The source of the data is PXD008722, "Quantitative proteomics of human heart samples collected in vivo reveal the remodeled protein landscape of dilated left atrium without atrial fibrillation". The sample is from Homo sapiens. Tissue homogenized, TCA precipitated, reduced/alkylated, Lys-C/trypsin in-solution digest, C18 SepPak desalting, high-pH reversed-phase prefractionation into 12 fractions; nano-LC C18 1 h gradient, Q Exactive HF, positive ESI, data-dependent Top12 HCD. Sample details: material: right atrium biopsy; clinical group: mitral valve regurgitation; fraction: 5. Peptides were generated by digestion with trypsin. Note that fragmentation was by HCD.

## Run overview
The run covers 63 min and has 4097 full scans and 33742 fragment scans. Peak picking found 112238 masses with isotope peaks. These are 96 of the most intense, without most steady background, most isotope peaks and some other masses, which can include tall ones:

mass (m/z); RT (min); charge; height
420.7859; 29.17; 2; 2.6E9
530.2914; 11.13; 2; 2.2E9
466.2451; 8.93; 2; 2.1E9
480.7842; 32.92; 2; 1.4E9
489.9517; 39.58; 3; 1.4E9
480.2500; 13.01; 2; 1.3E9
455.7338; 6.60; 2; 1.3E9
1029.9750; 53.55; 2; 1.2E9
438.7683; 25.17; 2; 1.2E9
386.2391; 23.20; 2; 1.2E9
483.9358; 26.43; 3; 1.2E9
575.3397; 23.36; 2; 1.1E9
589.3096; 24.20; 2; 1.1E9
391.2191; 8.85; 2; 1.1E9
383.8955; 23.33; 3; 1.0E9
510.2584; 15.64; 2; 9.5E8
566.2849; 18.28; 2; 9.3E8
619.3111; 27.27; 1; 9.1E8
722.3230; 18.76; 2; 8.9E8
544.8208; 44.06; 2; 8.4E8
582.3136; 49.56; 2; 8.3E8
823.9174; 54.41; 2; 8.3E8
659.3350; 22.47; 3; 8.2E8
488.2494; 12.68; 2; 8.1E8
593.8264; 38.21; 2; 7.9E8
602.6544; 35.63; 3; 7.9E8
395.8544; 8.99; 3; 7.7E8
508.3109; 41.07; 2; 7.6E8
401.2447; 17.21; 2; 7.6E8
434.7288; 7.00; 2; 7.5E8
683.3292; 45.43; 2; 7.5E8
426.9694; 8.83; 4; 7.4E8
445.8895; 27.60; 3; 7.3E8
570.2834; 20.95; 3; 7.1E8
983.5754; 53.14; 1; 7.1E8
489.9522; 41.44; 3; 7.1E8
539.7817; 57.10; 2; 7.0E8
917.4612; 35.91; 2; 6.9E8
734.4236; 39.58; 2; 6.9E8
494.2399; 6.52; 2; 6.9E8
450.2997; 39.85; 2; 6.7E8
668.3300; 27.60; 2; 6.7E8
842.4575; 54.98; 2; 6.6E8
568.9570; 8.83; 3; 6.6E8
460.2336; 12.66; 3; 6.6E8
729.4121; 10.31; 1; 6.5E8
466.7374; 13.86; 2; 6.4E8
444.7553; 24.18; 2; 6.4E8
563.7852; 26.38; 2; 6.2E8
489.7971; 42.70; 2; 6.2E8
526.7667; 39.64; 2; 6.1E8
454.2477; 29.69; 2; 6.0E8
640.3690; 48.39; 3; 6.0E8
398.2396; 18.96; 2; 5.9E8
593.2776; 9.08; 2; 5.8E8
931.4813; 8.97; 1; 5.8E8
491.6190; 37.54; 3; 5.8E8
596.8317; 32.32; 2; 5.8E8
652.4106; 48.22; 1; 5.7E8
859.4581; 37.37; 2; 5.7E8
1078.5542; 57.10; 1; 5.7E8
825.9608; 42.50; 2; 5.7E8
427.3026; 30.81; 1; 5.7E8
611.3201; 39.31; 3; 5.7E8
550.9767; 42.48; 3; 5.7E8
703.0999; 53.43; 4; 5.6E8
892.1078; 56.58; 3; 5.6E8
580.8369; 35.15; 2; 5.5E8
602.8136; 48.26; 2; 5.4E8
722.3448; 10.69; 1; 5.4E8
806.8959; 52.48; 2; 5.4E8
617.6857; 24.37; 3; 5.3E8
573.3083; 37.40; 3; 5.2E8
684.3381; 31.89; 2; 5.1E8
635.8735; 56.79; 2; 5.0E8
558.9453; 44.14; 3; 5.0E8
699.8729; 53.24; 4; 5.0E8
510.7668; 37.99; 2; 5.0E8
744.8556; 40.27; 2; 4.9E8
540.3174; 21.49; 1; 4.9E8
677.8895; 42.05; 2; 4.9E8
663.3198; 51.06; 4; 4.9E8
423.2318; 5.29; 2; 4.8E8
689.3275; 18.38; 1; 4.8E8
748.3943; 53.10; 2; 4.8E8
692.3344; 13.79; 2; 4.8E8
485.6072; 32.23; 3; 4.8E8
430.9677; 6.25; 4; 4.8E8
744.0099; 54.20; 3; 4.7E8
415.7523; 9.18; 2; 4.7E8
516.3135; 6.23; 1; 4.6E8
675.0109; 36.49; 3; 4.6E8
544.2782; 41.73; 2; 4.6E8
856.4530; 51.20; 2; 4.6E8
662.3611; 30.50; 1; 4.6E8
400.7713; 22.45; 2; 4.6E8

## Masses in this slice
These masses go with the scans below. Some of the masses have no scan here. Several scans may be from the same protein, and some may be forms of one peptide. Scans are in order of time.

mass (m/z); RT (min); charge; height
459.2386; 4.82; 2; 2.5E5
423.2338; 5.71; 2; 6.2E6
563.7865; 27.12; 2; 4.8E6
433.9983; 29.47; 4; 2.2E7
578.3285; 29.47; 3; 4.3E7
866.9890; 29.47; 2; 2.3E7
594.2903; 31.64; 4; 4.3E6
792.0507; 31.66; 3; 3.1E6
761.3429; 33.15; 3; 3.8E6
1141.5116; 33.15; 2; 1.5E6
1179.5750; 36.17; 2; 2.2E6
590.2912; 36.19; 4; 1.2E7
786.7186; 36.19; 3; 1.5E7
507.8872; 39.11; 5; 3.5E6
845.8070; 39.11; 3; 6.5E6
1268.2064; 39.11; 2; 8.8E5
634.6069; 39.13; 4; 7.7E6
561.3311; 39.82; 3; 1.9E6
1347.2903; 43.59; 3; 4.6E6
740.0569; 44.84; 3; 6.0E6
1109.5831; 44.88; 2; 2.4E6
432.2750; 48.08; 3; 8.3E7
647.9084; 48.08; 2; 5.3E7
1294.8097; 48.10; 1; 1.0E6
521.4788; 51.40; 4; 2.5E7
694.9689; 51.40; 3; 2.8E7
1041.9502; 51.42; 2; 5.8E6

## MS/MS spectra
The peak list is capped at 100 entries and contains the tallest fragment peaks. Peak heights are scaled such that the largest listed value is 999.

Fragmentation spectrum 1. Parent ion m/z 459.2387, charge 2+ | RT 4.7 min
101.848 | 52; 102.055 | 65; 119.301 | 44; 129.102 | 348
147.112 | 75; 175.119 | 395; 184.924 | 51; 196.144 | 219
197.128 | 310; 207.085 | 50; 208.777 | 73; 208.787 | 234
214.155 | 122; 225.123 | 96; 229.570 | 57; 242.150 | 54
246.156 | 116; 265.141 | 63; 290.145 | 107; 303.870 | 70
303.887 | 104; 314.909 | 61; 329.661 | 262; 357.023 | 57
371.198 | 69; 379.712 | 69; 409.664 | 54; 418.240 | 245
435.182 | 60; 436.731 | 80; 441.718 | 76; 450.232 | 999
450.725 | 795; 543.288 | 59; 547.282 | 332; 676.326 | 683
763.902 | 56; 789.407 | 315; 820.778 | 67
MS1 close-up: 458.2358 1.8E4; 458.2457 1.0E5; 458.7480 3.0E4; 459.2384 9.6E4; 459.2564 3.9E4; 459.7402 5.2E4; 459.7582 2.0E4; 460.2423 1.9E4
Interpretation: QLEEKDR
Conf.: confident
Labelled peaks:
m/z 450.23: p-H2O²⁺
m/z 450.73: p-NH3²⁺
m/z 676.33: y5
m/z 175.12: y1
m/z 547.28: y4
m/z 789.41: y6
m/z 329.66: y5-H2O²⁺
m/z 418.24: y3
m/z 214.16: a2
m/z 290.15: y2
m/z 225.12: b2-NH3
m/z 102.06: imm(E)
m/z 265.14: y4-H2O²⁺
m/z 242.15: b2

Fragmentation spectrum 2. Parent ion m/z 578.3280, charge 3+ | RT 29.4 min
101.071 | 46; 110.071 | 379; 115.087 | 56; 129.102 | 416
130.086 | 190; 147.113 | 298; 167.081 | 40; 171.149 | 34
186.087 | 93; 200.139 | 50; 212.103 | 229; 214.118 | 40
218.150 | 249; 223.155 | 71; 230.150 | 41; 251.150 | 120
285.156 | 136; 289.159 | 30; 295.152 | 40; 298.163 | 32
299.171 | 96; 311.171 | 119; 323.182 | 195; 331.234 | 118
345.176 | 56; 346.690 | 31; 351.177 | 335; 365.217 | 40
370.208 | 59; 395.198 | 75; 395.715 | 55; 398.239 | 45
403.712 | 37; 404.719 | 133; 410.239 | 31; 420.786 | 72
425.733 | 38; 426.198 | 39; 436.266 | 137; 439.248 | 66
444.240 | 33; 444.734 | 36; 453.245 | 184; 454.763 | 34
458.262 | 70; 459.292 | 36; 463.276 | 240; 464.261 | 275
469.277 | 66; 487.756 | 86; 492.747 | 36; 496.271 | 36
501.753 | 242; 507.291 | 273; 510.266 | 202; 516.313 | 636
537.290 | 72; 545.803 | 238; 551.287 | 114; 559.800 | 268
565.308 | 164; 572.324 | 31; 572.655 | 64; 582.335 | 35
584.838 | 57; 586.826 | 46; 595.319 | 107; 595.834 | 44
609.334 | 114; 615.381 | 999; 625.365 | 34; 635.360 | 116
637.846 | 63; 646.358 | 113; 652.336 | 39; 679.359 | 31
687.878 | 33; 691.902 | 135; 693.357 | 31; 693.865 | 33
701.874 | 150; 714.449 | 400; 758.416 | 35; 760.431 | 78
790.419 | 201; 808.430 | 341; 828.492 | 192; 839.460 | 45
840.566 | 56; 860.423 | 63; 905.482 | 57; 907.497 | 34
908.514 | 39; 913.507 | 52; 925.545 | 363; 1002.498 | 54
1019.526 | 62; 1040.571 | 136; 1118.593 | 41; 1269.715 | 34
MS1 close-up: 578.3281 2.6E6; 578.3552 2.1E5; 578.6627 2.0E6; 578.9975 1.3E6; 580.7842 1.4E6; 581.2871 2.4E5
Interpretation: GGVHLTKDPNVVGQLAK
Conf.: confident
Labelled peaks:
m/z 615.38: y6
m/z 516.31: y5
m/z 129.10: y1-H2O
m/z 714.45: y7
m/z 110.07: imm(H)
m/z 925.55: y9
m/z 808.43: b8
m/z 351.18: b4
m/z 147.11: y1
m/z 464.26: b5
m/z 507.29: y14³⁺
m/z 559.80: b11²⁺
m/z 218.15: y2
m/z 501.75: b10-NH3²⁺
m/z 463.28: y9²⁺
m/z 212.10: PN internal
m/z 510.27: b10²⁺
m/z 790.42: b8-H2O
m/z 323.18: a4
m/z 828.49: y8
m/z 130.09: y1-NH3
m/z 453.25: b9²⁺
m/z 565.31: b6
m/z 701.87: b14²⁺
m/z 436.27: a5
m/z 1040.57: y10
m/z 285.16: VGQ internal
m/z 691.90: y13²⁺
m/z 404.72: b8²⁺
m/z 251.15: HL internal
m/z 311.17: PNV internal
m/z 331.23: y3
m/z 635.36: y12²⁺
m/z 609.33: b12²⁺
m/z 551.29: b11-NH3²⁺
m/z 595.32: PNVVGQ internal
m/z 299.17: GQL internal
m/z 186.09: GQ internal
m/z 760.43: y14²⁺
m/z 223.16: HL-CO internal
m/z 458.26: LTKD internal
m/z 572.66: p-NH3³⁺
m/z 637.85: b13²⁺
m/z 1019.53: b10
m/z 370.21: NVVG internal
m/z 905.48: b9
m/z 584.84: y11²⁺
m/z 345.18: TKD internal
m/z 395.72: b8-H2O²⁺
m/z 1002.50: b10-NH3
m/z 200.14: y2-H2O
m/z 101.07: imm(Q)
m/z 398.24: VGQL internal
m/z 1118.59: b11
m/z 230.15: y4²⁺
m/z 214.12: b3
m/z 908.51: y9-NH3
m/z 426.20: DPNV internal
m/z 459.29: y4
m/z 444.73: b9-NH3²⁺
m/z 758.42: b15²⁺
m/z 454.76: y9-NH3²⁺
m/z 1269.72: y12
m/z 444.24: b9-H2O²⁺
m/z 572.32: p-H2O³⁺
m/z 693.36: b14-NH3²⁺
m/z 410.24: PNVV internal

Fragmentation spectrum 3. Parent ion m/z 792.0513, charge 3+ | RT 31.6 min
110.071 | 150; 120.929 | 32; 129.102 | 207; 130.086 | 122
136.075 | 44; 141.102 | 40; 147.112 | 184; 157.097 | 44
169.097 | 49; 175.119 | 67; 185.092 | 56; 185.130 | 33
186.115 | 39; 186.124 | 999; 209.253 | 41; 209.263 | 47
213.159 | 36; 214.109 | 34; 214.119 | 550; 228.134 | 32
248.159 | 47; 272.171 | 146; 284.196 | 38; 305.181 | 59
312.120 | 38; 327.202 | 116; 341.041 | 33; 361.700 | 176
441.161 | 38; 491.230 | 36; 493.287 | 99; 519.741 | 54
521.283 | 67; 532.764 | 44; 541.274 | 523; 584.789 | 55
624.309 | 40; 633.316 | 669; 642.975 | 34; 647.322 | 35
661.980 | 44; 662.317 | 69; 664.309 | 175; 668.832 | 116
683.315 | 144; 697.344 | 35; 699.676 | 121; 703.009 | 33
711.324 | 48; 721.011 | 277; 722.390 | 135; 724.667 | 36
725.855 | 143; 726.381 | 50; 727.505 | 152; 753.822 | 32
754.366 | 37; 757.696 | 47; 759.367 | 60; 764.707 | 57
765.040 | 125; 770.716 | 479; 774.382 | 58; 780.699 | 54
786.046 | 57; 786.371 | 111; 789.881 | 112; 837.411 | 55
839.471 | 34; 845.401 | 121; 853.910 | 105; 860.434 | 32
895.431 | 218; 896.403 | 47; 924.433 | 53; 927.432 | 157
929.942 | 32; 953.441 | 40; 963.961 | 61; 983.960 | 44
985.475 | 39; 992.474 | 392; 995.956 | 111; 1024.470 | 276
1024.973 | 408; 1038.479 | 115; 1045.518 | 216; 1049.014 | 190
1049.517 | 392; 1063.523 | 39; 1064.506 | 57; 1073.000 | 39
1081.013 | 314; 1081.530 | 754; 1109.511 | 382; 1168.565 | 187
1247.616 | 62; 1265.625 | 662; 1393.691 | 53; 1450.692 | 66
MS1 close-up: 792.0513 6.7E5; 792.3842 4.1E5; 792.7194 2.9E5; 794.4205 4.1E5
Interpretation: NVLGHM[Oxidation]QQGGAPSPFDRNFGTK
Conf.: confident
Labelled peaks:
m/z 186.12: a2
m/z 1081.53: y9
m/z 633.32: y11²⁺
m/z 1265.63: y11
m/z 214.12: b2
m/z 541.27: y9²⁺
m/z 770.72: p-CH4SO³⁺
m/z 1024.97: y19²⁺ isotope
m/z 1049.52: y20-CH4SO²⁺ isotope
m/z 992.47: y19-CH4SO²⁺
m/z 1109.51: b11
m/z 1081.01: y20²⁺
m/z 721.01: y20³⁺
m/z 1024.47: y19²⁺
m/z 895.43: y17-CH4SO²⁺
m/z 1045.52: b11-CH4SO
m/z 129.10: y1-H2O
m/z 1049.01: y20-CH4SO²⁺
m/z 1168.57: y10
m/z 147.11: y1
m/z 361.70: y6²⁺
m/z 927.43: y17²⁺
m/z 110.07: imm(H)
m/z 683.32: y19³⁺
m/z 725.86: y14²⁺
m/z 722.39: y6
m/z 130.09: y1-NH3
m/z 845.40: y16-NH3²⁺
m/z 327.20: b3
m/z 668.83: y12²⁺
m/z 1038.48: b10
m/z 789.88: y15²⁺
m/z 786.37: p-NH3³⁺
m/z 995.96: y18²⁺
m/z 853.91: y16²⁺
m/z 493.29: a5
m/z 521.28: b5
m/z 1450.69: y14
m/z 1247.62: y11-H2O
m/z 963.96: y18-CH4SO²⁺
m/z 305.18: y3
m/z 786.05: p-H2O³⁺
m/z 1064.51: y9-NH3
m/z 185.09: PS internal
m/z 584.79: y10²⁺
m/z 837.41: y7
m/z 519.74: b10²⁺
m/z 924.43: b8
m/z 1393.69: y13
m/z 169.10: AP internal
m/z 248.16: y2
m/z 896.40: b17-NH3²⁺
m/z 157.10: PS-CO internal
m/z 532.76: y9-NH3²⁺
m/z 624.31: y11-H2O²⁺
m/z 953.44: b18-NH3²⁺
m/z 141.10: AP-CO internal
m/z 1063.52: y9-H2O
m/z 491.23: b9²⁺
m/z 213.16: VL internal
m/z 697.34: y13²⁺
m/z 860.43: b8-CH4SO

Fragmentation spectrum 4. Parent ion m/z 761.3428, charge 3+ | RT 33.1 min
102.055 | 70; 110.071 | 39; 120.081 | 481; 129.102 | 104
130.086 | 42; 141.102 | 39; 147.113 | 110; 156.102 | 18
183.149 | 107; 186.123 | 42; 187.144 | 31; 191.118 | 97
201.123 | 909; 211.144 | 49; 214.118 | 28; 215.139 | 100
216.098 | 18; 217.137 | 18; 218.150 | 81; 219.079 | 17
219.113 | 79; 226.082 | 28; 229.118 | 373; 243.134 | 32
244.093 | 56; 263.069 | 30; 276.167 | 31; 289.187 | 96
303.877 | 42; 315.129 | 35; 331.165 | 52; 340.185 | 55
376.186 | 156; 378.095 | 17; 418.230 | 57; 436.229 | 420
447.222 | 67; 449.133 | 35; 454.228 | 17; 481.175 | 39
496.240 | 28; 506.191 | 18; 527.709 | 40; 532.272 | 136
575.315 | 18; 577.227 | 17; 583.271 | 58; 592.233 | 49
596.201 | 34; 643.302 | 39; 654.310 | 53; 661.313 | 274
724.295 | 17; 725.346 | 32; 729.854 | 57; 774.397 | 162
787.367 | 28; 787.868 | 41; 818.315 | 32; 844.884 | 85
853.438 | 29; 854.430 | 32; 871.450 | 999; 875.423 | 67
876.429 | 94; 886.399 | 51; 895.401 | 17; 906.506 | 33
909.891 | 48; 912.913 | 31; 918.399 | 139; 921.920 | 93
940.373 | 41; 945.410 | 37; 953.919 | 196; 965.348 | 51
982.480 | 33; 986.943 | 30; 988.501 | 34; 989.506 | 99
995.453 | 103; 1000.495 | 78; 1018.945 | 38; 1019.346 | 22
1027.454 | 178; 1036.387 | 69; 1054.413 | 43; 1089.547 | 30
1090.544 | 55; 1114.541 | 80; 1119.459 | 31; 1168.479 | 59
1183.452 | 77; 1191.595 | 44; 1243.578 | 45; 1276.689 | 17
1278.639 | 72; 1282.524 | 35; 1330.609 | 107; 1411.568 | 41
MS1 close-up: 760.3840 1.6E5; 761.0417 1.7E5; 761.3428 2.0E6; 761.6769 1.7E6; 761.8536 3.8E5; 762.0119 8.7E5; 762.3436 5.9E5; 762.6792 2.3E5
Interpretation: DIFAM[Oxidation]DDKSENEPIENEAAK
Conf.: confident
Labelled peaks:
m/z 871.45: y8
m/z 201.12: a2
m/z 120.08: imm(F)
m/z 436.23: y8²⁺
m/z 229.12: b2
m/z 661.31: y6
m/z 953.92: y17²⁺
m/z 1027.45: y18²⁺
m/z 774.40: y7
m/z 376.19: b3
m/z 918.40: y16²⁺
m/z 532.27: y5
m/z 147.11: y1
m/z 183.15: PI-CO internal
m/z 1330.61: y12
m/z 129.10: y1-H2O
m/z 995.45: y18-CH4SO²⁺
m/z 215.14: IE-CO internal
m/z 191.12: FA-CO internal
m/z 289.19: y3
m/z 921.92: y17-CH4SO²⁺
m/z 844.88: y15²⁺
m/z 218.15: y2
m/z 1114.54: y10
m/z 219.11: FA internal
m/z 1000.50: y9
m/z 102.06: imm(E)
m/z 447.22: b4
m/z 1168.48: b10
m/z 583.27: PIENE internal
m/z 729.85: y13²⁺
m/z 418.23: y4
m/z 244.09: EN internal
m/z 340.19: EPI internal
m/z 654.31: PIENEA internal
m/z 886.40: y16-CH4SO²⁺
m/z 211.14: PI internal
m/z 909.89: y16-NH3²⁺
m/z 1243.58: y11
m/z 130.09: y1-NH3
m/z 1411.57: b12
m/z 787.87: y14²⁺ isotope
m/z 643.30: y6-H2O
m/z 481.18: FAM[Oxidation]D internal
m/z 1018.95: y18-NH3²⁺
m/z 945.41: y17-NH3²⁺
m/z 315.13: NEA internal
m/z 1282.52: b11
m/z 449.13: AM[Oxidation]DD internal
m/z 982.48: y9-H2O
m/z 854.43: y8-NH3
m/z 243.13: IE internal
m/z 263.07: M[Oxidation]D internal
m/z 853.44: y8-H2O
m/z 226.08: EN-H2O internal
m/z 787.37: y14²⁺
m/z 506.19: M[Oxidation]DDK internal
m/z 216.10: EN-CO internal
m/z 378.10: M[Oxidation]DD internal
m/z 454.23: NEPI internal
m/z 219.08: AM[Oxidation] internal

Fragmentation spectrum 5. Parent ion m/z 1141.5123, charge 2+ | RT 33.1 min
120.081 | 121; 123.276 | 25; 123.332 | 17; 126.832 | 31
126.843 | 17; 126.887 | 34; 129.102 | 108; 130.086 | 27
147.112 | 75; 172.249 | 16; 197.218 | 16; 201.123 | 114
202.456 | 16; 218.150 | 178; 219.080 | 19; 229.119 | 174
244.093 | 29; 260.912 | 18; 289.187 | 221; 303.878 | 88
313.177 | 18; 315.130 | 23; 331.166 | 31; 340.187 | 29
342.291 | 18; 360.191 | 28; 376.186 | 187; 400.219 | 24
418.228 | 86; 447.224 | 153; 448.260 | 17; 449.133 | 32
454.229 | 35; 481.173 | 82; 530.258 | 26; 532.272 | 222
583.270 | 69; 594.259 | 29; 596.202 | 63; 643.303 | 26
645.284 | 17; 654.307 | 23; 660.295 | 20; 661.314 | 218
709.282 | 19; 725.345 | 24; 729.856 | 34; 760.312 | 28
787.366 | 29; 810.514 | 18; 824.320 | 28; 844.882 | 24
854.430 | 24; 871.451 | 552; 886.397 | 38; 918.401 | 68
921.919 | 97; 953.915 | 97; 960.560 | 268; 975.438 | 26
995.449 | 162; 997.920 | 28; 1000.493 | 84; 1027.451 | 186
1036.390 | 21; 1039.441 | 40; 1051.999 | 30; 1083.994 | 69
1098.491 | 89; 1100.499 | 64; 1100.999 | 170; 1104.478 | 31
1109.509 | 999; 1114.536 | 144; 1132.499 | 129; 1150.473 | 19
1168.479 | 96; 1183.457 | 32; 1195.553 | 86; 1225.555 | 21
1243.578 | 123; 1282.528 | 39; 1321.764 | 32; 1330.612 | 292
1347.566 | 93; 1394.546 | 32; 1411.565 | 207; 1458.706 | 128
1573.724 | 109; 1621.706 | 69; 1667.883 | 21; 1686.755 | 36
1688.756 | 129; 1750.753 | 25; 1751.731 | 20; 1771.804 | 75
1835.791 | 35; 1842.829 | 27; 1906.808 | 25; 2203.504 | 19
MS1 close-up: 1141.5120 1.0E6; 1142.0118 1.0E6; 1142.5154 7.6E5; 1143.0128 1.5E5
Same neutral mass as scan 4, in a different charge state and at about the same time. Recurring here: scan 4's y11, y12, y13²⁺, y14²⁺, y15²⁺, y16²⁺, y17²⁺ and y18²⁺.
Interpretation: DIFAM[Oxidation]DDKSENEPIENEAAK
Conf.: confident
Labelled peaks:
m/z 1109.51: p-CH4SO²⁺
m/z 871.45: y8
m/z 1330.61: y12
m/z 532.27: y5
m/z 289.19: y3
m/z 661.31: y6
m/z 1411.57: b12
m/z 376.19: b3
m/z 1027.45: y18²⁺
m/z 218.15: y2
m/z 229.12: b2
m/z 995.45: y18-CH4SO²⁺
m/z 447.22: b4
m/z 1114.54: y10
m/z 1132.50: p-H2O²⁺
m/z 1688.76: y15
m/z 1458.71: y13
m/z 1243.58: y11
m/z 120.08: imm(F)
m/z 201.12: a2
m/z 1573.72: y14
m/z 129.10: y1-H2O
m/z 953.92: y17²⁺
m/z 921.92: y17-CH4SO²⁺
m/z 1168.48: b10
m/z 1347.57: b12-CH4SO
m/z 418.23: y4
m/z 1000.49: y9
m/z 481.17: FAM[Oxidation]D internal
m/z 147.11: y1
m/z 1771.80: y16-CH4SO
m/z 1083.99: y19²⁺
m/z 583.27: PIENE internal
m/z 1621.71: b14
m/z 918.40: y16²⁺
m/z 1039.44: b9
m/z 1282.53: b11
m/z 886.40: y16-CH4SO²⁺
m/z 1686.76: b15-CH4SO
m/z 1835.79: y16
m/z 454.23: NEPI internal
m/z 729.86: y13²⁺
m/z 449.13: AM[Oxidation]DD internal
m/z 1394.55: b12-NH3
m/z 1104.48: b10-CH4SO
m/z 1052.00: y19-CH4SO²⁺
m/z 594.26: b5
m/z 340.19: EPI internal
m/z 244.09: EN internal
m/z 787.37: y14²⁺
m/z 760.31: b7-CH4SO
m/z 824.32: b7
m/z 130.09: y1-NH3
m/z 1842.83: y17-CH4SO
m/z 643.30: y6-H2O
m/z 530.26: b5-CH4SO
m/z 975.44: b9-CH4SO
m/z 1750.75: b15
m/z 854.43: y8-NH3
m/z 400.22: y4-H2O
m/z 844.88: y15²⁺
m/z 315.13: NEA internal
m/z 654.31: PIENEA internal
m/z 709.28: b6
m/z 1150.47: b10-H2O
m/z 219.08: AM[Oxidation] internal
m/z 645.28: b6-CH4SO

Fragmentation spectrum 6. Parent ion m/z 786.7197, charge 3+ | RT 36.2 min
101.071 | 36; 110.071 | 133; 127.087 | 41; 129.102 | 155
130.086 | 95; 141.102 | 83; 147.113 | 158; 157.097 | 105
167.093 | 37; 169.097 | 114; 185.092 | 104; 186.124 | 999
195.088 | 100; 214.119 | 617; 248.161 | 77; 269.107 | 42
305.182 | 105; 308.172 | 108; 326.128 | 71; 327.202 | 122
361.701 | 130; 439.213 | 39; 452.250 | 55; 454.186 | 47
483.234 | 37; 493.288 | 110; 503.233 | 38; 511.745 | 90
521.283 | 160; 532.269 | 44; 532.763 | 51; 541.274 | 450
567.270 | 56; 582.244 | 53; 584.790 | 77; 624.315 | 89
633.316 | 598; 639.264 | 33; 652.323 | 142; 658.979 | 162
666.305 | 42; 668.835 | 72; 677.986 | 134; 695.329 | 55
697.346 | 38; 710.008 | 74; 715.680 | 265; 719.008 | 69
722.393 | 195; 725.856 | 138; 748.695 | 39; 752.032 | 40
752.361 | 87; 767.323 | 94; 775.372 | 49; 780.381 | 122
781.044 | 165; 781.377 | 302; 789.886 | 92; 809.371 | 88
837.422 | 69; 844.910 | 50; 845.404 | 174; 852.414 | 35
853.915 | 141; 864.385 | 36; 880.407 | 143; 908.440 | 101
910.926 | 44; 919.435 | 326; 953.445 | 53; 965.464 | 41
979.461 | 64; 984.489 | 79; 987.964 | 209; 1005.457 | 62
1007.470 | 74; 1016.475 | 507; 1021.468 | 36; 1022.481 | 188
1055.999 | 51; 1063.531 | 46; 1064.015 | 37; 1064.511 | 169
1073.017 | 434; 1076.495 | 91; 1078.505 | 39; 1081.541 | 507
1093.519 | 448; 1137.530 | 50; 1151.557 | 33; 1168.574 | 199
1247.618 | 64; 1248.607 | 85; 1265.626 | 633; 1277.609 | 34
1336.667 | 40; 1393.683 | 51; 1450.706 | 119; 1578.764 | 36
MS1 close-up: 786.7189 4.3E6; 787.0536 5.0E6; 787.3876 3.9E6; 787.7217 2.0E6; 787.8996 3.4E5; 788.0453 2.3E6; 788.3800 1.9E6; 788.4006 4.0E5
Relative to scan 3, this peptide measures about 15.99 Da lighter. Recurring here: that scan's y11²⁺, y12²⁺, y13, y13²⁺, y14, y14²⁺, y15²⁺ and y16²⁺. Moved by the same mass, divided by the ion's charge: that scan's b8 to 908.44, b9²⁺ to 483.23, b10 to 1022.48, b10²⁺ to 511.75, b11 to 1093.52.
Interpretation: NVLGHMQQGGAPSPFDRNFGTK
Conf.: confident
Labelled peaks:
m/z 186.12: a2
m/z 1265.63: y11
m/z 214.12: b2
m/z 633.32: y11²⁺
m/z 1016.48: y19²⁺
m/z 1081.54: y9
m/z 541.27: y9²⁺
m/z 1093.52: b11
m/z 1073.02: y20²⁺
m/z 919.44: y17²⁺
m/z 781.38: y15-NH3²⁺
m/z 715.68: y20³⁺
m/z 987.96: y18²⁺
m/z 1168.57: y10
m/z 722.39: y6
m/z 1022.48: b10
m/z 845.40: y16-NH3²⁺
m/z 1064.51: y9-NH3
m/z 781.04: p-NH3³⁺
m/z 521.28: b5
m/z 147.11: y1
m/z 129.10: y1-H2O
m/z 652.32: b6
m/z 853.92: y16²⁺
m/z 725.86: y14²⁺
m/z 677.99: y19³⁺
m/z 110.07: imm(H)
m/z 361.70: y6²⁺
m/z 327.20: b3
m/z 780.38: b7
m/z 1450.71: y14
m/z 169.10: AP internal
m/z 493.29: a5
m/z 308.17: LGH internal
m/z 305.18: y3
m/z 157.10: PS-CO internal
m/z 185.09: PS internal
m/z 908.44: b8
m/z 195.09: GH internal
m/z 130.09: y1-NH3
m/z 789.89: y15²⁺
m/z 1076.50: b11-NH3
m/z 511.75: b10²⁺
m/z 624.32: y11-H2O²⁺
m/z 752.36: b15-H2O²⁺
m/z 1248.61: y11-NH3
m/z 141.10: AP-CO internal
m/z 984.49: y8
m/z 584.79: y10²⁺
m/z 248.16: y2
m/z 1007.47: y19-H2O²⁺
m/z 668.84: y12²⁺
m/z 326.13: GHM internal
m/z 837.42: y7
m/z 979.46: y18-NH3²⁺
m/z 1247.62: y11-H2O
m/z 1005.46: b10-NH3
m/z 452.25: y4
m/z 532.76: y9-NH3²⁺
m/z 1056.00: b20²⁺
m/z 1393.68: y13
m/z 844.91: y16-H2O²⁺
m/z 454.19: GHMQ internal
m/z 1063.53: y9-H2O
m/z 910.93: y17-NH3²⁺
m/z 532.27: y9-H2O²⁺
m/z 269.11: HM internal
m/z 965.46: b9
m/z 1336.67: y12
m/z 439.21: LGHM internal
m/z 503.23: b10-NH3²⁺
m/z 697.35: y13²⁺
m/z 1064.02: y20-H2O²⁺
m/z 167.09: GH-CO internal
m/z 483.23: b9²⁺
m/z 101.07: imm(Q)
m/z 1578.76: y15
m/z 1277.61: b13
m/z 1151.56: y10-NH3

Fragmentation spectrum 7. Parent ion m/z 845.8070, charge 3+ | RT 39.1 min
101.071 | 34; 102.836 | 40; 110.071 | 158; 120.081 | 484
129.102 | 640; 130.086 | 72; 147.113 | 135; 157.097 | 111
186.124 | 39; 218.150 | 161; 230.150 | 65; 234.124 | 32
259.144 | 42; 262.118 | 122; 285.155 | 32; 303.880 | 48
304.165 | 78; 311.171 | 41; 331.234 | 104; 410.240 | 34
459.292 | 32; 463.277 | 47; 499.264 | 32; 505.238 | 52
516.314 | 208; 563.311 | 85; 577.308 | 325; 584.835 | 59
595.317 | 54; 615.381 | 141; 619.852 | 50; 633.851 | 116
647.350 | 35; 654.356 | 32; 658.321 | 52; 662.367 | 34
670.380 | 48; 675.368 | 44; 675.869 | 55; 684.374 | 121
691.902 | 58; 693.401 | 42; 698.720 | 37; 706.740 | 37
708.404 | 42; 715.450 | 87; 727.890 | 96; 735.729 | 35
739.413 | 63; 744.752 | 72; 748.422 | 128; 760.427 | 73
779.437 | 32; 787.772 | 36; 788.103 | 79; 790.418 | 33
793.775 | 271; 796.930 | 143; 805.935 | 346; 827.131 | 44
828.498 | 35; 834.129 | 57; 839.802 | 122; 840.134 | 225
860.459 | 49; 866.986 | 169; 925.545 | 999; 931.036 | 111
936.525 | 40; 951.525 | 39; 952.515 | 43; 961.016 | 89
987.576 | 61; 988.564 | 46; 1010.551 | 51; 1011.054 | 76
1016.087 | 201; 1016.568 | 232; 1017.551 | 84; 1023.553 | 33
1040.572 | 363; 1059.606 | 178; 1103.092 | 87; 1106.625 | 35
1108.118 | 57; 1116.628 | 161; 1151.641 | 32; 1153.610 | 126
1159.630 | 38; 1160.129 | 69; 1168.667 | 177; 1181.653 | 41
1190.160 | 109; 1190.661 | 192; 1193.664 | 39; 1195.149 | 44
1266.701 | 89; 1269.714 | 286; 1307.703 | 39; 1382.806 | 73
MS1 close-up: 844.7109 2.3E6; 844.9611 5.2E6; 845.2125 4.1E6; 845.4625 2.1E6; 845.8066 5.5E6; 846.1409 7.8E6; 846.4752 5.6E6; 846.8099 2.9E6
Compared with scan 2, the neutral mass is about 802.44 Da heavier. Recurring here: scan 2's y8, y9, y9²⁺, y10, y11²⁺, y12, y13²⁺ and y14²⁺. Shifted by that mass, divided by the ion's charge: scan 2's b4 to 1153.61 (b12 here), b5 to 1266.70 (b13 here), b8²⁺ to 805.94 (b16²⁺ here), b11²⁺ to 961.02 (b19²⁺ here), b12²⁺ to 1010.55 (b20²⁺ here).
Interpretation: GVFNSGLKGGVHLTKDPNVVGQLAK
Conf.: confident
Labelled peaks:
m/z 925.55: y9
m/z 129.10: a2
m/z 120.08: imm(F)
m/z 1040.57: y10
m/z 805.94: b16²⁺
m/z 577.31: b12²⁺
m/z 1269.71: y12
m/z 793.78: y23³⁺
m/z 840.13: p-NH3³⁺
m/z 516.31: y5
m/z 1016.09: y20²⁺
m/z 1190.66: y23²⁺ isotope
m/z 1059.61: y21²⁺
m/z 1168.67: y11
m/z 866.99: y17²⁺
m/z 218.15: y2
m/z 1116.63: y22²⁺
m/z 110.07: imm(H)
m/z 796.93: b16-H2O²⁺
m/z 615.38: y6
m/z 147.11: y1
m/z 748.42: b15²⁺
m/z 1153.61: b12
m/z 839.80: p-H2O³⁺
m/z 262.12: FN internal
m/z 684.37: b14²⁺
m/z 633.85: b13²⁺
m/z 931.04: y18²⁺
m/z 157.10: b2
m/z 1190.16: y23²⁺
m/z 331.23: y3
m/z 1266.70: b13
m/z 961.02: b19²⁺
m/z 1103.09: b22²⁺
m/z 304.17: b3
m/z 1011.05: b20²⁺ isotope
m/z 1382.81: y13
m/z 760.43: y14²⁺
m/z 744.75: y22³⁺
m/z 130.09: y1-NH3
m/z 1160.13: b23²⁺ isotope
m/z 230.15: y4²⁺
m/z 739.41: b15-H2O²⁺
m/z 987.58: y19²⁺
m/z 584.84: y11²⁺
m/z 691.90: y13²⁺
m/z 1108.12: y22-NH3²⁺
m/z 675.87: b14-H2O²⁺ isotope
m/z 595.32: PNVVGQ internal
m/z 658.32: b7-NH3
m/z 505.24: b5
m/z 1010.55: b20²⁺
m/z 860.46: b9
m/z 463.28: y9²⁺
m/z 1195.15: b24²⁺
m/z 675.37: b14-H2O²⁺
m/z 311.17: PNV internal
m/z 1181.65: y23-NH3²⁺
m/z 186.12: KG internal
m/z 1159.63: b23²⁺
m/z 828.50: y8
m/z 101.07: imm(Q)
m/z 410.24: PNVV internal
m/z 1023.55: y10-NH3
m/z 459.29: y4
m/z 234.12: FN-CO internal
m/z 1151.64: y11-NH3
m/z 285.16: VGQ internal

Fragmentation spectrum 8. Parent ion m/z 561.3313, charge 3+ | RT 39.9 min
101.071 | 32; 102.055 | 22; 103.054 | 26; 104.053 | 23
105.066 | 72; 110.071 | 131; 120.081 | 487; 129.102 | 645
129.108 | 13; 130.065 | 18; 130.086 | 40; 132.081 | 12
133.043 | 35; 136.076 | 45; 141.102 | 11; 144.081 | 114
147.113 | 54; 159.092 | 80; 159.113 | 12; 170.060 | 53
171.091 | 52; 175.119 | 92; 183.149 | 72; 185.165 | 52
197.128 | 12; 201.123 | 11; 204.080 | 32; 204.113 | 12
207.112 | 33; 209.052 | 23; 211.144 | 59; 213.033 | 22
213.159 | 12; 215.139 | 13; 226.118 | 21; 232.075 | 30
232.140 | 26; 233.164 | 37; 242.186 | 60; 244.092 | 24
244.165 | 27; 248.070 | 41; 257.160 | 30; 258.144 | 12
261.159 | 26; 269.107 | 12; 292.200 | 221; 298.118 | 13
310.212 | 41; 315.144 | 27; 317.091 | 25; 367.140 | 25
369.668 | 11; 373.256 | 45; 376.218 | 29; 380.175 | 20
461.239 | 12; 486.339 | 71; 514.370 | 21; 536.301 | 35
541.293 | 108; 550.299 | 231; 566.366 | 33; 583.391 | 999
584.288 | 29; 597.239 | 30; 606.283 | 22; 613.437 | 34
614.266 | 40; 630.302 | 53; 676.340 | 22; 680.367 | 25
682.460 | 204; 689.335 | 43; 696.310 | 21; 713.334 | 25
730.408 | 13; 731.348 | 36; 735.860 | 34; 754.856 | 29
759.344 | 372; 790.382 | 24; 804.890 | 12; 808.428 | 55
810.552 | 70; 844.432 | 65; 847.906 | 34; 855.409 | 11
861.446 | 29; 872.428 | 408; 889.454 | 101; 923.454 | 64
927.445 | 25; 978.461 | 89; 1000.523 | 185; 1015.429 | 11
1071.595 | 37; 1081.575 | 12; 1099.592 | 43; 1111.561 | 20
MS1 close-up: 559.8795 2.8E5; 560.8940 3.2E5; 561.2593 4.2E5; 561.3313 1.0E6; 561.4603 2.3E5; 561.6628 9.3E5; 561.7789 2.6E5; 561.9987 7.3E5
Interpretation: AC[Carbamidomethyl]RELELKVPLVVR
Conf.: confident
Labelled peaks:
m/z 583.39: y5
m/z 872.43: b7
m/z 759.34: b6
m/z 550.30: b9²⁺
m/z 292.20: y5²⁺
m/z 682.46: y6
m/z 1000.52: b8
m/z 541.29: b9-H2O²⁺
m/z 175.12: y1
m/z 183.15: PL-CO internal
m/z 486.34: y4
m/z 810.55: y7
m/z 844.43: a7
m/z 242.19: LK internal
m/z 211.14: PL internal
m/z 630.30: b5
m/z 185.17: LV-CO internal
m/z 373.26: y3
m/z 1099.59: b9
m/z 310.21: VPL internal
m/z 1071.60: a9
m/z 731.35: a6
m/z 133.04: imm(C(cam))
m/z 566.37: y5-NH3
m/z 204.08: a2
m/z 257.16: y2-NH3
m/z 232.08: b2
m/z 102.06: imm(E)
m/z 380.18: b6²⁺
m/z 213.16: LV internal
m/z 1081.58: b9-H2O
m/z 197.13: VP internal
m/z 855.41: b7-NH3
Looks chimeric with: WQQGNVFSC[Carbamidomethyl]SVMHEALHNHYTQK (5+, m/z 561.06): y1 147.11, b2 315.14, y3 376.22, b5 614.27, y5 676.34, b6 713.33, y6 790.38, y7 927.45, y9 1111.56

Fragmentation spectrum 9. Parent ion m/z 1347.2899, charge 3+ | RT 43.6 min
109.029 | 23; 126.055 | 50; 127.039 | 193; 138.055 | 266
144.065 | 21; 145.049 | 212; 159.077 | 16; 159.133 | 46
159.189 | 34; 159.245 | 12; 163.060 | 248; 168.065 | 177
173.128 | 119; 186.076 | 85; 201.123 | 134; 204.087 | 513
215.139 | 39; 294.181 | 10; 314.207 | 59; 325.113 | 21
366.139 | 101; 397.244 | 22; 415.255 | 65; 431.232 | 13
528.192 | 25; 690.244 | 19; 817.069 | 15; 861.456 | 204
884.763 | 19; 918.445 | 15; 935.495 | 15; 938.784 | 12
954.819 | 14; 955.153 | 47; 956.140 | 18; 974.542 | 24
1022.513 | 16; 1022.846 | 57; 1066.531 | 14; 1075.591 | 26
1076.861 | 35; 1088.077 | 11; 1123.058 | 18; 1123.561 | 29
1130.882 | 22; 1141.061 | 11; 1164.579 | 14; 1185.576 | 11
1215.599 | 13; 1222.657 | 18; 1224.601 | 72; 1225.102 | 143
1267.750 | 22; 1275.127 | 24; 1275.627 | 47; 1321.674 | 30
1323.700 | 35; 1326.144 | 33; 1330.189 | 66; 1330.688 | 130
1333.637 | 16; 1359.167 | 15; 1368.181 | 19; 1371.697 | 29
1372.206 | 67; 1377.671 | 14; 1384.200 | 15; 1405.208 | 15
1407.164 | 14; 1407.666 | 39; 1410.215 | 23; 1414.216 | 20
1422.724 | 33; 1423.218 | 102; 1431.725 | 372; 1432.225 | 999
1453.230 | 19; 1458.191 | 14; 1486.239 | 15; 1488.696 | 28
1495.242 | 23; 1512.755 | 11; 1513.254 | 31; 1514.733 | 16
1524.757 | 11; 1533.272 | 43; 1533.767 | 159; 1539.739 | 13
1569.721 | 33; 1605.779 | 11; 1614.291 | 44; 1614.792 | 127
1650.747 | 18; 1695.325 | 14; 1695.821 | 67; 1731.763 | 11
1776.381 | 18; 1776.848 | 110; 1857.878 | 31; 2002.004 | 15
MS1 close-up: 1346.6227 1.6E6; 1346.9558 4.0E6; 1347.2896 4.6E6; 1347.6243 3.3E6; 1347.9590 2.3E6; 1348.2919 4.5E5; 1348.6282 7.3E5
Interpretation: TVLTPATNHMGN[Glycan:HexNAc2Hex6]VTFTIPANREFK as its M+2 isotope
Conf.: fairly confident
Labelled peaks:
m/z 1432.23: Y1²⁺ isotope
m/z 204.09: HexNAc oxonium
m/z 1431.73: Y1²⁺
m/z 138.06: HexNAc fragment oxonium
m/z 861.46: y7
m/z 168.07: HexNAc-2H2O oxonium
m/z 1533.77: Y2²⁺ isotope
m/z 201.12: b2
m/z 1330.69: Y0²⁺ isotope
m/z 1614.79: Y3²⁺ isotope
m/z 173.13: a2
m/z 366.14: HexHexNAc oxonium
m/z 186.08: HexNAc-H2O oxonium
m/z 1695.82: Y4²⁺ isotope
m/z 1330.19: Y0²⁺
m/z 415.26: b4
m/z 314.21: b3
m/z 1022.85: Y2³⁺ isotope
m/z 955.15: Y1³⁺ isotope
m/z 1614.29: Y3²⁺
m/z 1533.27: Y2²⁺
m/z 215.14: LT internal
m/z 1323.70: y11
m/z 1123.56: b11
m/z 1075.59: y9
m/z 528.19: Hex2HexNAc oxonium
m/z 974.54: y8
m/z 397.24: b4-H2O
m/z 144.07: HexNAc fragment oxonium
m/z 1222.66: y10
m/z 1123.06: y20²⁺
m/z 1022.51: Y2³⁺
m/z 935.50: b9
m/z 954.82: Y1³⁺
m/z 1164.58: y21-H2O²⁺
m/z 1695.33: Y4²⁺
m/z 1066.53: b10
m/z 431.23: y7²⁺
m/z 294.18: y2

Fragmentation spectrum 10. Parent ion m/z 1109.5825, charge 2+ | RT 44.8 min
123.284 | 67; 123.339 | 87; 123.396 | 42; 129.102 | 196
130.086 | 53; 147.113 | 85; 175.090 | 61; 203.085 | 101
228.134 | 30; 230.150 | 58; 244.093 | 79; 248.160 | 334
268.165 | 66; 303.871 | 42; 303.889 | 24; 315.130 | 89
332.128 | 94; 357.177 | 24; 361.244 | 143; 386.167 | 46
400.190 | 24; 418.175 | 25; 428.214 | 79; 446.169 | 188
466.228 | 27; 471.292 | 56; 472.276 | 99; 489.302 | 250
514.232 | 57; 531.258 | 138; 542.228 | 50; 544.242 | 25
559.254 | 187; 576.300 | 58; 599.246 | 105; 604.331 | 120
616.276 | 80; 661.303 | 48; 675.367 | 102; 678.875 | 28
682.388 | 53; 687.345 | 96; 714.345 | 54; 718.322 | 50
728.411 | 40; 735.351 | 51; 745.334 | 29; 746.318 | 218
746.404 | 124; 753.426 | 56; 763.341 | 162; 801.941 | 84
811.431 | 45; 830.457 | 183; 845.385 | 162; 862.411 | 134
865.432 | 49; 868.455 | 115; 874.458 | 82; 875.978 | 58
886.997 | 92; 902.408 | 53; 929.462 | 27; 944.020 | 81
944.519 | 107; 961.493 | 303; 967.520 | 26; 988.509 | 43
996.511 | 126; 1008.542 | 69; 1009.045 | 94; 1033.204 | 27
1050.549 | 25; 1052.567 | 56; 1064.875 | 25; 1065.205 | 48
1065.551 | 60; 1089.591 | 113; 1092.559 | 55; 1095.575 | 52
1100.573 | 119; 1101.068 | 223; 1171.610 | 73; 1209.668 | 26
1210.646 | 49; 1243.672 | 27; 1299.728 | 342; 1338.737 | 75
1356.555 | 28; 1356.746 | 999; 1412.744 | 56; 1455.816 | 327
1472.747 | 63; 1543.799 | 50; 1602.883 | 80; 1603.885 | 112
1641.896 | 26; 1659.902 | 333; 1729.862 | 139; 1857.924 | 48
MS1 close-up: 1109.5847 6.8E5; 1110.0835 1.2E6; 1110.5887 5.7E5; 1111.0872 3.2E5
Interpretation: MAENLGFVGPLKSQAADQITK
Conf.: confident
Labelled peaks:
m/z 1356.75: y13
m/z 1299.73: y12
m/z 248.16: y2
m/z 1659.90: y16
m/z 1455.82: y14
m/z 961.49: y9
m/z 489.30: y4
m/z 1101.07: p-NH3²⁺
m/z 746.32: b7-NH3
m/z 129.10: y1-H2O
m/z 446.17: b4
m/z 559.25: b5
m/z 830.46: y16²⁺
m/z 845.39: b8-NH3
m/z 763.34: b7
m/z 361.24: y3
m/z 1729.86: b17
m/z 531.26: a5
m/z 862.41: b8
m/z 746.40: y7
m/z 604.33: y5
m/z 1100.57: p-H2O²⁺
m/z 1089.59: y10
m/z 1603.89: y15 isotope
m/z 944.52: y18²⁺ isotope
m/z 599.25: b6-NH3
m/z 675.37: y6
m/z 203.09: b2
m/z 472.28: y4-NH3
m/z 332.13: b3
m/z 1009.05: y19²⁺ isotope
m/z 887.00: y17²⁺
m/z 315.13: AEN internal
m/z 147.11: y1
m/z 801.94: y15²⁺
m/z 874.46: y8
m/z 944.02: y18²⁺
m/z 1602.88: y15
m/z 616.28: b6
m/z 428.21: AENL internal
m/z 244.09: EN internal
m/z 1338.74: y13-H2O
m/z 1008.54: y19²⁺
m/z 268.17: GPL internal
m/z 1472.75: b14
m/z 175.09: a2
m/z 230.15: y2-H2O
m/z 471.29: y4-H2O
m/z 902.41: b9-NH3
m/z 130.09: y1-NH3
m/z 735.35: a7
m/z 542.23: b5-NH3
m/z 1543.80: b15
m/z 865.43: b17²⁺
m/z 1857.92: b18
m/z 386.17: QAAD internal
m/z 728.41: y14²⁺
m/z 228.13: NL internal
m/z 745.33: b7-H2O
m/z 678.88: y13²⁺
m/z 929.46: b18²⁺
m/z 1641.90: y16-H2O
m/z 418.18: a4
m/z 357.18: ENL internal

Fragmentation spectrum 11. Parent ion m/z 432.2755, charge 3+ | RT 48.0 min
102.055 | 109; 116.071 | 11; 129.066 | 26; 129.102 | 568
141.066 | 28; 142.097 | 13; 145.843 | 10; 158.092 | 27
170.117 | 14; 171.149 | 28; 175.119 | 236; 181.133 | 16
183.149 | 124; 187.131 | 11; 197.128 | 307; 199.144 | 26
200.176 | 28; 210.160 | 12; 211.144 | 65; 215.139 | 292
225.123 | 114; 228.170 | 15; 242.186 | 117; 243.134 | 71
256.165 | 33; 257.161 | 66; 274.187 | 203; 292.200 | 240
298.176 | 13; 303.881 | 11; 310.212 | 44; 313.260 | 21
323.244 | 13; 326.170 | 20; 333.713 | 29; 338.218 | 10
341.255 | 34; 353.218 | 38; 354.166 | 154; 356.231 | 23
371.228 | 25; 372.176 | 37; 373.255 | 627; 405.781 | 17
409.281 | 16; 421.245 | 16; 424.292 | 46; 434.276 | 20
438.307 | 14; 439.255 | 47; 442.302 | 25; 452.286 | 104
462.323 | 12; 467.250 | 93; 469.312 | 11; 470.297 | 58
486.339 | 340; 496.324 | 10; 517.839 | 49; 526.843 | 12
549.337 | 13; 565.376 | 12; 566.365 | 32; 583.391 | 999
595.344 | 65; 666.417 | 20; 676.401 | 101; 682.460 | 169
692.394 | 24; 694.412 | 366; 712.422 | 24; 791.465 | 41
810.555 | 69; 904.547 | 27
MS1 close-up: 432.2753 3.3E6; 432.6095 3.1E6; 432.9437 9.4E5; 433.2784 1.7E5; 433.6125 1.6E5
Compared with scan 8, the neutral mass is about 387.17 Da lighter. Shared peaks include scan 8's y1, y3, y4, y5, y5²⁺, y6 and y7. Moved by the same mass: scan 8's b5 to 243.13 (b2 here), b6 to 372.18 (b3 here), b9 to 712.42 (b6 here).
Interpretation: ELELKVPLVVR
Conf.: confident
Labelled peaks:
m/z 583.39: y5
m/z 373.26: y3
m/z 694.41: b6-H2O
m/z 486.34: y4
m/z 197.13: VP internal
m/z 215.14: a2
m/z 292.20: y5²⁺
m/z 175.12: y1
m/z 274.19: y2
m/z 682.46: y6
m/z 354.17: b3-H2O
m/z 183.15: PL-CO internal
m/z 242.19: LK internal
m/z 225.12: b2-H2O
m/z 102.06: a1
m/z 467.25: b4-H2O
m/z 243.13: b2
m/z 810.56: y7
m/z 257.16: y2-NH3
m/z 211.14: PL internal
m/z 595.34: b5-H2O
m/z 470.30: ELKV internal
m/z 517.84: y9-H2O²⁺
m/z 310.21: VPL internal
m/z 791.47: b7-H2O
m/z 353.22: ELK-H2O internal
m/z 372.18: b3
m/z 341.26: LKV internal
m/z 566.37: y5-NH3
m/z 200.18: KV-CO internal
m/z 171.15: VV-CO internal
m/z 904.55: b8-H2O
m/z 158.09: y1-NH3
m/z 199.14: VV internal
m/z 371.23: ELK internal
m/z 712.42: b6
m/z 356.23: y3-NH3
m/z 405.78: y7²⁺
m/z 409.28: VPLV internal
m/z 228.17: KV internal
m/z 438.31: LKVP internal
m/z 298.18: b5-H2O²⁺
m/z 526.84: y9²⁺
m/z 462.32: y8²⁺
m/z 187.13: y3²⁺
m/z 469.31: y4-NH3

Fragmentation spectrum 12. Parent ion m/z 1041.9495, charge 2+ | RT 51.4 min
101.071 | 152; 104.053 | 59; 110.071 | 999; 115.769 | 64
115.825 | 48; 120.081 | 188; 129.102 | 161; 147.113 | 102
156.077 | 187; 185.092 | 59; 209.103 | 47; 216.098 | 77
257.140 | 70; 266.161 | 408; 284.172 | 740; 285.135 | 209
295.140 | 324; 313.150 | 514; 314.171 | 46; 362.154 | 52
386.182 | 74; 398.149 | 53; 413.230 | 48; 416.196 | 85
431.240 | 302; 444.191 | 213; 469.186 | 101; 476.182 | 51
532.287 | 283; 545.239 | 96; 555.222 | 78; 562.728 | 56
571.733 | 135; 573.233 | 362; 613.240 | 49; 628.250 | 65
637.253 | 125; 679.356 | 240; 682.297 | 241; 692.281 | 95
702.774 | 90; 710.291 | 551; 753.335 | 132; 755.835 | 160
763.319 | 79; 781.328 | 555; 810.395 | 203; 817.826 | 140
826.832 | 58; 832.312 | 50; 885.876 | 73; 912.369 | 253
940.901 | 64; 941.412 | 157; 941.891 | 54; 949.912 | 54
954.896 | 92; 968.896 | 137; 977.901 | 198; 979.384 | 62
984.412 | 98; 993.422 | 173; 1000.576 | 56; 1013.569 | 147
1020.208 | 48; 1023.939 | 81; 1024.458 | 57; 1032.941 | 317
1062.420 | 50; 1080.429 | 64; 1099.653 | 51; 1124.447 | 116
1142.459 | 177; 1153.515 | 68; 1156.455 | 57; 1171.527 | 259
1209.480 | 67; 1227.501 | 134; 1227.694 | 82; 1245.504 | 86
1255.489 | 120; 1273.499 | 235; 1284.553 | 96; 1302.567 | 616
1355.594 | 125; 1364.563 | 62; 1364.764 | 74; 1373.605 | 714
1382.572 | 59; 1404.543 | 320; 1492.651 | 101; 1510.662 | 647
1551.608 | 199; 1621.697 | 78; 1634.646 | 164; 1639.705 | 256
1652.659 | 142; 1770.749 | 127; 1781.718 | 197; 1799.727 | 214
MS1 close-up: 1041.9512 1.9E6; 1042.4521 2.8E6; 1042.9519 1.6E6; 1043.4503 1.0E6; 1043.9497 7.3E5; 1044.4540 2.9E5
Interpretation: PSQMEHAMETMMFTFHK
Conf.: confident
Labelled peaks:
m/z 110.07: imm(H)
m/z 284.17: y2
m/z 1373.61: y11
m/z 1510.66: y12
m/z 1302.57: y10
m/z 781.33: b7
m/z 710.29: b6
m/z 313.15: b3
m/z 266.16: y2-H2O
m/z 573.23: b5
m/z 295.14: b3-H2O
m/z 1404.54: b12
m/z 1032.94: p-H2O²⁺
m/z 431.24: y3
m/z 532.29: y4
m/z 1171.53: y9
m/z 1639.71: y13
m/z 912.37: b8
m/z 682.30: a6
m/z 679.36: y5
m/z 1273.50: b11
m/z 1799.73: b15
m/z 444.19: b4
m/z 285.14: FH internal
m/z 810.40: y6
m/z 1551.61: b13
m/z 1781.72: b15-H2O
m/z 120.08: imm(F)
m/z 1142.46: b10
m/z 993.42: y16²⁺
m/z 1634.65: b14-H2O
m/z 129.10: y1-H2O
m/z 755.84: y12²⁺
m/z 101.07: imm(Q)
m/z 1652.66: b14
m/z 817.83: b14-H2O²⁺
m/z 968.90: b16²⁺
m/z 571.73: b10²⁺
m/z 753.34: a7
m/z 1770.75: y14
m/z 637.25: b11²⁺
m/z 1355.59: y11-H2O
m/z 1255.49: b11-H2O
m/z 1124.45: b10-H2O
m/z 147.11: y1
m/z 1492.65: y12-H2O
m/z 469.19: MEHA internal
m/z 984.41: y16-H2O²⁺
m/z 545.24: a5
m/z 1284.55: y10-H2O
m/z 692.28: b6-H2O
m/z 702.77: b12²⁺
m/z 1245.50: a11
m/z 416.20: a4
m/z 763.32: b7-H2O
m/z 555.22: b5-H2O
m/z 1621.70: y13-H2O
m/z 216.10: SQ internal
m/z 386.18: TFH internal
m/z 885.88: y14²⁺
m/z 257.14: FH-CO internal
m/z 1153.52: y9-H2O
m/z 628.25: b11-H2O²⁺
m/z 940.90: y15-H2O²⁺
m/z 185.09: b2
m/z 104.05: imm(M)
m/z 826.83: b14²⁺
m/z 562.73: b10-H2O²⁺
m/z 949.91: y15²⁺
m/z 398.15: MEH internal
m/z 476.18: SQME internal
m/z 413.23: y3-H2O
m/z 209.10: HA internal

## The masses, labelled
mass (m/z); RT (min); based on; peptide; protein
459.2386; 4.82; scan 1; QLEEKDR; CHCHD3
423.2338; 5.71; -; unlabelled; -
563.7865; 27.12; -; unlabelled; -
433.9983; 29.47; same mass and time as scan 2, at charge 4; GGVHLTKDPNVVGQLAK; SUCLG2
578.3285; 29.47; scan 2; GGVHLTKDPNVVGQLAK; SUCLG2
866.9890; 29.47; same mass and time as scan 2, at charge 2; GGVHLTKDPNVVGQLAK; SUCLG2
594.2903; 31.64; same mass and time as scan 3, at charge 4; NVLGHM[Oxidation]QQGGAPSPFDRNFGTK; PFKP
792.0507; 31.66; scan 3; NVLGHM[Oxidation]QQGGAPSPFDRNFGTK; PFKP
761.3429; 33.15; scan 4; DIFAM[Oxidation]DDKSENEPIENEAAK; SUCLG2
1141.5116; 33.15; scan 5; DIFAM[Oxidation]DDKSENEPIENEAAK; SUCLG2
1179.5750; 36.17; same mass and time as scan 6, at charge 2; NVLGHMQQGGAPSPFDRNFGTK; PFKP
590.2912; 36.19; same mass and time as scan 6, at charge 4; NVLGHMQQGGAPSPFDRNFGTK; PFKP
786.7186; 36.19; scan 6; NVLGHMQQGGAPSPFDRNFGTK; PFKP
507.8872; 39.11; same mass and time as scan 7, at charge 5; GVFNSGLKGGVHLTKDPNVVGQLAK; SUCLG2
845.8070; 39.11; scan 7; GVFNSGLKGGVHLTKDPNVVGQLAK; SUCLG2
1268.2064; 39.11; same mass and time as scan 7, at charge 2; GVFNSGLKGGVHLTKDPNVVGQLAK; SUCLG2
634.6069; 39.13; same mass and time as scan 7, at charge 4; GVFNSGLKGGVHLTKDPNVVGQLAK; SUCLG2
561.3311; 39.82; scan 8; AC[Carbamidomethyl]RELELKVPLVVR; SUCLG2
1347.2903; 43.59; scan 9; TVLTPATNHMGN[Glycan:HexNAc2Hex6]VTFTIPANREFK as its M+2 isotope; C3
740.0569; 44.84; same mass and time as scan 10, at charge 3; MAENLGFVGPLKSQAADQITK; SUCLG2
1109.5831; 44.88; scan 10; MAENLGFVGPLKSQAADQITK; SUCLG2
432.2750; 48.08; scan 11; ELELKVPLVVR; SUCLG2
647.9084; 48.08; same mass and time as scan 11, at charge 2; ELELKVPLVVR; SUCLG2
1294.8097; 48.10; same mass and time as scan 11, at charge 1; ELELKVPLVVR; SUCLG2
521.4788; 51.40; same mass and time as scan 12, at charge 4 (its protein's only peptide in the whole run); PSQMEHAMETMMFTFHK; S100A10 (rests on one peptide)
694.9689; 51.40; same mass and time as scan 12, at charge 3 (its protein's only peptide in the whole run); PSQMEHAMETMMFTFHK; S100A10 (rests on one peptide)
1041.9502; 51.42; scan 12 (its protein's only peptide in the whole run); PSQMEHAMETMMFTFHK; S100A10 (rests on one peptide)

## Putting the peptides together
- Scans 2, 4, 5, 7, 8, 10 and 11: 6 peptides of Succinate--CoA ligase [GDP-forming] subunit beta, mitochondrial (SUCLG2, Q96I99). These scans cover residues 94-118, 207-227, 272-291 and 379-392 of its 432 residues.